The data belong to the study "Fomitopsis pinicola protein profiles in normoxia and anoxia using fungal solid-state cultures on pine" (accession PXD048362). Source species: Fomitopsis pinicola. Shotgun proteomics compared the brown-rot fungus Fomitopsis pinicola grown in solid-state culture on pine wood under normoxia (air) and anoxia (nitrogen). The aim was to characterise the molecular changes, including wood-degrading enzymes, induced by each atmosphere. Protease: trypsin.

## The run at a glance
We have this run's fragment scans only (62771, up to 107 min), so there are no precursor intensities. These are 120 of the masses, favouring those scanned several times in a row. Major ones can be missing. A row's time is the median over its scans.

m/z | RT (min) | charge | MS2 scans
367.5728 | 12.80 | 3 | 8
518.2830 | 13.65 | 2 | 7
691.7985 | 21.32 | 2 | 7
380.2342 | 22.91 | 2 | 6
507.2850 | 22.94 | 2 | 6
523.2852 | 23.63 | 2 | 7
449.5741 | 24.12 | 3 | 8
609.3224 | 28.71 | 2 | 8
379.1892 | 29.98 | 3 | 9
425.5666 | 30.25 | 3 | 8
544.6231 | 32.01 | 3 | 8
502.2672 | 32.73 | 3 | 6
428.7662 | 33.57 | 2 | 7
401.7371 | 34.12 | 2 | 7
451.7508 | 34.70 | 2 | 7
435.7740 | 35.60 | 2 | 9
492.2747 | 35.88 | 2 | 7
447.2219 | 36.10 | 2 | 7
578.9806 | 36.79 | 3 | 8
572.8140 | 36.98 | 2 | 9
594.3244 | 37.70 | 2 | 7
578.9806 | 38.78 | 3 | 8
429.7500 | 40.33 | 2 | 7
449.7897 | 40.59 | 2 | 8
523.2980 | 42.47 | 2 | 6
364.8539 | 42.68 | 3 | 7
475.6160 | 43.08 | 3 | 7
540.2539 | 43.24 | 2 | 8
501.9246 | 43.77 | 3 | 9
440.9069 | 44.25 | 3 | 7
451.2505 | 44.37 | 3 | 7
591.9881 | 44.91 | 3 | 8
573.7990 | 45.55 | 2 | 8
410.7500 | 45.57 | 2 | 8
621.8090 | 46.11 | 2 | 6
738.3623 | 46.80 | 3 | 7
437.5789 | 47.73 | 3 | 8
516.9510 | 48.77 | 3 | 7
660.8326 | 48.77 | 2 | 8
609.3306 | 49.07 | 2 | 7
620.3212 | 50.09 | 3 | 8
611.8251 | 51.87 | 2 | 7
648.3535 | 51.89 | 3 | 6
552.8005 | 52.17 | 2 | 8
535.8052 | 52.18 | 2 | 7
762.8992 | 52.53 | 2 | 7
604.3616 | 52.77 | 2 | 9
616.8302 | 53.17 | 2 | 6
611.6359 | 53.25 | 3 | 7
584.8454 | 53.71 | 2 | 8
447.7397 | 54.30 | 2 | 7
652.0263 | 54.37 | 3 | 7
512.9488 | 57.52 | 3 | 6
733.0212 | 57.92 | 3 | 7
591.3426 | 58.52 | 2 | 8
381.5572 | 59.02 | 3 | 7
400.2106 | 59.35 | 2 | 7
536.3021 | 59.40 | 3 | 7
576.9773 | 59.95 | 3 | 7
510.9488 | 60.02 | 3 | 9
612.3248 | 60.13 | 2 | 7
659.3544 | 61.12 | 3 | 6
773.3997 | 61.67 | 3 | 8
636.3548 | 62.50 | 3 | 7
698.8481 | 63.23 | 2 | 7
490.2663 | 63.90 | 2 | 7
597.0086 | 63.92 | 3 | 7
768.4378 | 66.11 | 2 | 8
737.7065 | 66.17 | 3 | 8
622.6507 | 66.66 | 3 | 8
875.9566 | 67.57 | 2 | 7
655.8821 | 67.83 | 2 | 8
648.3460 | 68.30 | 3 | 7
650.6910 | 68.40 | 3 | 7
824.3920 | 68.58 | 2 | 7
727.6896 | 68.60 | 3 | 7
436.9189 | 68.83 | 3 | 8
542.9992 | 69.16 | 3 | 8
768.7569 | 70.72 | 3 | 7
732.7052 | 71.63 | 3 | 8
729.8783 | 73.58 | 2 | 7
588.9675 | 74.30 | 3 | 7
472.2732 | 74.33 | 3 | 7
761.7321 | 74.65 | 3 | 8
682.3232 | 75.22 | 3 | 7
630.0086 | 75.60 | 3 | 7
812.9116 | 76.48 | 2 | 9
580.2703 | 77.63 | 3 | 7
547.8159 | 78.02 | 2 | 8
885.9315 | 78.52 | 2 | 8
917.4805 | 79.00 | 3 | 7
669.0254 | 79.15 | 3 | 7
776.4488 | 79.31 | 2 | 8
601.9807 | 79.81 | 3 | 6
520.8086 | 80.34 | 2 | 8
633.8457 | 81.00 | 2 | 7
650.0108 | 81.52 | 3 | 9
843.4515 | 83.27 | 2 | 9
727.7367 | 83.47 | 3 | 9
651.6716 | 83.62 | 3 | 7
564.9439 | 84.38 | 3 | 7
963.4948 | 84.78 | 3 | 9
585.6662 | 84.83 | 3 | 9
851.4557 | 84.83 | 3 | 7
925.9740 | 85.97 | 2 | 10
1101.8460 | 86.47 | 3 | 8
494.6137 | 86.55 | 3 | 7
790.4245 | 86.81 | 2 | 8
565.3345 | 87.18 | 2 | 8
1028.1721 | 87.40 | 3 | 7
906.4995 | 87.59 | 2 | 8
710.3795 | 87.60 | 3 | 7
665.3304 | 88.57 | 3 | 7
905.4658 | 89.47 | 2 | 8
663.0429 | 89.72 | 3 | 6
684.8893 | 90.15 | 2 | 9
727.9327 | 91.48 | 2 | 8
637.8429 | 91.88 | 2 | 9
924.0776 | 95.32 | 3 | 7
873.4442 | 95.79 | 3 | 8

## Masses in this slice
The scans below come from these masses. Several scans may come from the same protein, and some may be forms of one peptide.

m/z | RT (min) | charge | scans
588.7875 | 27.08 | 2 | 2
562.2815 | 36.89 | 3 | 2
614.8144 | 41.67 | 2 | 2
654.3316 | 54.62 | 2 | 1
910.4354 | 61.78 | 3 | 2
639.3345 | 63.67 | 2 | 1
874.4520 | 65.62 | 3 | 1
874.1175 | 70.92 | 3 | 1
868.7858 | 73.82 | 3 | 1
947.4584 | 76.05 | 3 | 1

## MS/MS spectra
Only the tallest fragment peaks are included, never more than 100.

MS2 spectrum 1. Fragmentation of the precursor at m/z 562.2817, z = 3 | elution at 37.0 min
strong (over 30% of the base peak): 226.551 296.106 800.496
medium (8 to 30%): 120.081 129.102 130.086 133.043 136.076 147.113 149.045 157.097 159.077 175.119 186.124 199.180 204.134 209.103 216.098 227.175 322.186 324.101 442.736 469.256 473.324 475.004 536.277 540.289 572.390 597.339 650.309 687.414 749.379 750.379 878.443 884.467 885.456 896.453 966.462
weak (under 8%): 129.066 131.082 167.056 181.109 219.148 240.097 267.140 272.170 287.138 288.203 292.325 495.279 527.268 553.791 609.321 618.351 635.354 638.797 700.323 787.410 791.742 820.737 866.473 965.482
Interpretation: HAFLAC(cam)TPGIHMTTK (prob. 0.99)
Ion assignments:
imm. C(cam) 133.043
imm. F 120.081
y1-H2O 129.102
b5 540.289
b2 209.103
y8 884.467
y1 147.113
b4 469.256
y1-NH3 130.086
y8 2+ 442.736
y7 787.410
a2 181.109
b6 700.323

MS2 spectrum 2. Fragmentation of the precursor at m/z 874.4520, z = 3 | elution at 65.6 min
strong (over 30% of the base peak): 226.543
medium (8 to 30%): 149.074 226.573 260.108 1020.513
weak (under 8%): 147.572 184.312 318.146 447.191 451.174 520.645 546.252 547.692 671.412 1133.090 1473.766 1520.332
Interpretation: MQPGYEVLTKPGSLVSM(ox)DPTVQVK picked at isotope +1 (prob. 0.60)
Ion assignments:
b2 260.108
y9 1020.513
y14 1473.766
y6 671.412

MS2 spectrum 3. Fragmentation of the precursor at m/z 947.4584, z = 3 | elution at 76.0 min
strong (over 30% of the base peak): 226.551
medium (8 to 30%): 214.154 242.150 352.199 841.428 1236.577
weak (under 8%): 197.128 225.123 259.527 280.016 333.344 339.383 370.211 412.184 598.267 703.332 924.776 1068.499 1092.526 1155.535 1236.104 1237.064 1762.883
Interpretation: QLQPGEQWIVNNDHLVAWNC(cam)QYK (prob. 0.60)
Ion assignments:
b2 242.150
a2 214.154
b3-H2O 352.199
int QPGE 412.184
y8 1068.499
b3 370.211
y20 2+ 1236.104
y4 598.267
b2-NH3 225.123

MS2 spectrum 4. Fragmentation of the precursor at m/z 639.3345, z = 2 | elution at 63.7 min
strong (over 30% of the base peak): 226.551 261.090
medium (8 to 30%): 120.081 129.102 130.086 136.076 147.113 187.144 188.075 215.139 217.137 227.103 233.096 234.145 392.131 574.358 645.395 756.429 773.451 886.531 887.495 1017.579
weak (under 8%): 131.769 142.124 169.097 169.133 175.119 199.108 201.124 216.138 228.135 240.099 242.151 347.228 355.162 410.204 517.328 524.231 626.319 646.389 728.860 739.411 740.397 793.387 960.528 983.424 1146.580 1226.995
Interpretation: MEMIQAGGLLSK (prob. 0.99)
Ion assignments:
b2 261.090
y1-H2O 129.102
y8-NH3 756.429
a2 233.096
b3 392.131
y2 234.145
y8 773.451
y9 886.531
y1 147.113
y7 645.395
y10 1017.579
y1-NH3 130.086
y6 574.358
y3 347.228
y2-H2O 216.138
int GGL 228.135
y5 517.328

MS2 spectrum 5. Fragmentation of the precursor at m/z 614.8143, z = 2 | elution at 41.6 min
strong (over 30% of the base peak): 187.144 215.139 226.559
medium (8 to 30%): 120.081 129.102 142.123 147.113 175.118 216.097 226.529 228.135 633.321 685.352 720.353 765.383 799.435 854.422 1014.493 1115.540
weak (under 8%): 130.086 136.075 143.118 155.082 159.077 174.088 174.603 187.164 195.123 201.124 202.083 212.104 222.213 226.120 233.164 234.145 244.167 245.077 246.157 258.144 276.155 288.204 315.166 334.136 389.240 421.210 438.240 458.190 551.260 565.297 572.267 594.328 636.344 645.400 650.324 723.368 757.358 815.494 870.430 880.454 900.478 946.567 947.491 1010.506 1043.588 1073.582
Interpretation: ITGSFEGVQYK (prob. 0.99)
Ion assignments:
a2 187.144
b2 215.139
y9 1014.493
y1-H2O 129.102
imm. F 120.081
y10 1115.540
y1 147.113
imm. Y 136.075
y5 594.328
y6 723.368
y3 438.240
y7 870.430
y3-NH3 421.210
y1-NH3 130.086
a3 244.167

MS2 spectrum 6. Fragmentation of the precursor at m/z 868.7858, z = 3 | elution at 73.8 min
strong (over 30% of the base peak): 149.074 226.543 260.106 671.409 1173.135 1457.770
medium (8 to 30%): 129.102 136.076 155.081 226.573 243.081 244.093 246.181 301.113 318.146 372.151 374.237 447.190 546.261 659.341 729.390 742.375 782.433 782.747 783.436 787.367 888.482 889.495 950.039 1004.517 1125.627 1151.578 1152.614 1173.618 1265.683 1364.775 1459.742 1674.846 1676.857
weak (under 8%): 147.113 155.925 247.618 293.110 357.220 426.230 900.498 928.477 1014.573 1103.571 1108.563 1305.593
Interpretation: MQPGYEVLTKPGSLVSMDPTVQVK (prob. 0.90)
Ion assignments:
y14 1457.770
y6 671.409
y22 2+ 1173.135
b2 260.106
int PGYEV 546.261
y9 1004.517
y1-H2O 129.102
int PGYE 447.190
int PGYEVL 659.341
y14 2+ 729.390
b2-NH3 243.081
b14-H2O 2+ 742.375
imm. Y 136.076
int PGY 318.146
y3 374.237
y2 246.181
y18 2+ 950.039
y19 2+ 1014.573
y17 2+ 900.498
y10 1103.571
y3-NH3 357.220
y1 147.113

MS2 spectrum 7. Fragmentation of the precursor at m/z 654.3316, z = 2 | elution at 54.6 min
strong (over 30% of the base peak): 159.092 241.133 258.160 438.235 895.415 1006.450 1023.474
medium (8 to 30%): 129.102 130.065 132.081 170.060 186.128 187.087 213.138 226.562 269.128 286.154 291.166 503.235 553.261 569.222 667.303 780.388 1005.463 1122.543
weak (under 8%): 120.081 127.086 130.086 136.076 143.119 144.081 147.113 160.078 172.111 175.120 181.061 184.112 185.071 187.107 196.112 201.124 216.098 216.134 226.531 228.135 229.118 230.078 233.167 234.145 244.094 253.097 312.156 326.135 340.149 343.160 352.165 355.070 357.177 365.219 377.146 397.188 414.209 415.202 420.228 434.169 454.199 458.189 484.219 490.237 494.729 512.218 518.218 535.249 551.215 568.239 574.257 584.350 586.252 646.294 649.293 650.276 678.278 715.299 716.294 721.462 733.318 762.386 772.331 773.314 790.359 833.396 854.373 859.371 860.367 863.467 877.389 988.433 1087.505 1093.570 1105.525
Interpretation: no reliable match

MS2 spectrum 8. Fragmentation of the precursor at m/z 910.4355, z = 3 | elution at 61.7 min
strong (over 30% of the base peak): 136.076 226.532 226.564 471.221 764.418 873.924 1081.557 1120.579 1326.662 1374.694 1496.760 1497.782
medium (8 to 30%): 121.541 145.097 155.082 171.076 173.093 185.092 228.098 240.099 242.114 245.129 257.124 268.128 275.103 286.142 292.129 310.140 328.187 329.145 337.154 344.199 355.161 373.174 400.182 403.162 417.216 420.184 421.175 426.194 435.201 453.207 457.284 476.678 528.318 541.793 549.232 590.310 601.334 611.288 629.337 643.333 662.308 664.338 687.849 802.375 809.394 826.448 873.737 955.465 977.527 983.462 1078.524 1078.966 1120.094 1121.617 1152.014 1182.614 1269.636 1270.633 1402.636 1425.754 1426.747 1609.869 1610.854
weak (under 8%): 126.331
Interpretation: (ac)-SYQQLTGYPSSTPQAQADPHLGNAR (prob. 0.90)
Ion assignments:
y7 764.418
y17 2+ 873.924
y13 1374.694
imm. Y 136.076
y13 2+ 687.849
int STP-H2O 268.128
b4 549.232
b3-H2O 403.162
b5 662.308
b3 421.175
b8 983.462
b7-H2O 802.375
y4 417.216
y10 1078.524
int STP 286.142
y18 2+ 955.465
int PHLGNA 590.310
b2-H2O 275.103
int PSST 373.174

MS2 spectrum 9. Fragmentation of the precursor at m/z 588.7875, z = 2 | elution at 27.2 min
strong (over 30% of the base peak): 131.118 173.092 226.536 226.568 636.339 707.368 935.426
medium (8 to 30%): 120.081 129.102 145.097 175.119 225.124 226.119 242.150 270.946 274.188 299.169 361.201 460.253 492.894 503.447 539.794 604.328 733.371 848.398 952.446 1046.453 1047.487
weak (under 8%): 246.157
Interpretation: LQSDEGLVC(cam)R (prob. 0.99)
Ion assignments:
y8 935.426
y5 604.328
b2 242.150
y7 848.398
y9-NH3 1046.453
y6 733.371
y1 175.119
b2-NH3 225.124

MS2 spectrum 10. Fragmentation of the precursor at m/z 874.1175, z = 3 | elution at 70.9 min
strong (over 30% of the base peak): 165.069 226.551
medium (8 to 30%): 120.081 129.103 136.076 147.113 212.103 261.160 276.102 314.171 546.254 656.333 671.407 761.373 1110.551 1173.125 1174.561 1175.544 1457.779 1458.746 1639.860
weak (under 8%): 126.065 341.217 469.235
Compared with scan 6, this peptide measures about 16.00 Da heavier. Shared peaks include that scan's y1, y6, y14 and y22 2+. Moved by the same mass: that scan's b2 to 276.102.
Interpretation: M(ox)QPGYEVLTKPGSLVSMDPTVQVK (prob. 0.60)
Ion assignments:
y6 671.407
y14 1457.779
b2 276.102
y1-H2O 129.103
y22 2+ 1173.125
y1 147.113
imm. Y 136.076
int PGYEV 546.254
b2-CH4SO 212.103

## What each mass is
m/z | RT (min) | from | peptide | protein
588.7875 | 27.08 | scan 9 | LQSDEGLVC(cam)R | Altered inheritance of mitochondria protein 24, mitochondrial (S8FTD1)
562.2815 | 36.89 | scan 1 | HAFLAC(cam)TPGIHMTTK | Altered inheritance of mitochondria protein 24, mitochondrial (S8FTD1)
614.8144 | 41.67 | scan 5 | ITGSFEGVQYK | Altered inheritance of mitochondria protein 24, mitochondrial (S8FTD1)
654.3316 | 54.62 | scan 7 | not assigned | -
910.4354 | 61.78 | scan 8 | (ac)-SYQQLTGYPSSTPQAQADPHLGNAR | Altered inheritance of mitochondria protein 24, mitochondrial (S8FTD1)
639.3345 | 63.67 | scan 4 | MEMIQAGGLLSK | Altered inheritance of mitochondria protein 24, mitochondrial (S8FTD1)
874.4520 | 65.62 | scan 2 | MQPGYEVLTKPGSLVSM(ox)DPTVQVK picked at isotope +1 (uncertain) | Altered inheritance of mitochondria protein 24, mitochondrial (S8FTD1), if the peptide is right
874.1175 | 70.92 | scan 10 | M(ox)QPGYEVLTKPGSLVSMDPTVQVK (uncertain) | Altered inheritance of mitochondria protein 24, mitochondrial (S8FTD1), if the peptide is right
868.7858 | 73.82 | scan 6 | MQPGYEVLTKPGSLVSMDPTVQVK | Altered inheritance of mitochondria protein 24, mitochondrial (S8FTD1)
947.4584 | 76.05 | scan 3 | QLQPGEQWIVNNDHLVAWNC(cam)QYK (uncertain) | Altered inheritance of mitochondria protein 24, mitochondrial (S8FTD1), if the peptide is right

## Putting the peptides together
- Scans 1, 4, 5, 6, 8 and 9: 6 peptides of Altered inheritance of mitochondria protein 24, mitochondrial (FOMPIDRAFT_38645, S8FTD1, Fomitopsis schrenkii). These scans cover residues 2-37, 51-74, 127-141 and 201-222 of its 252 residues. Scans 2, 3 and 10 may belong here too.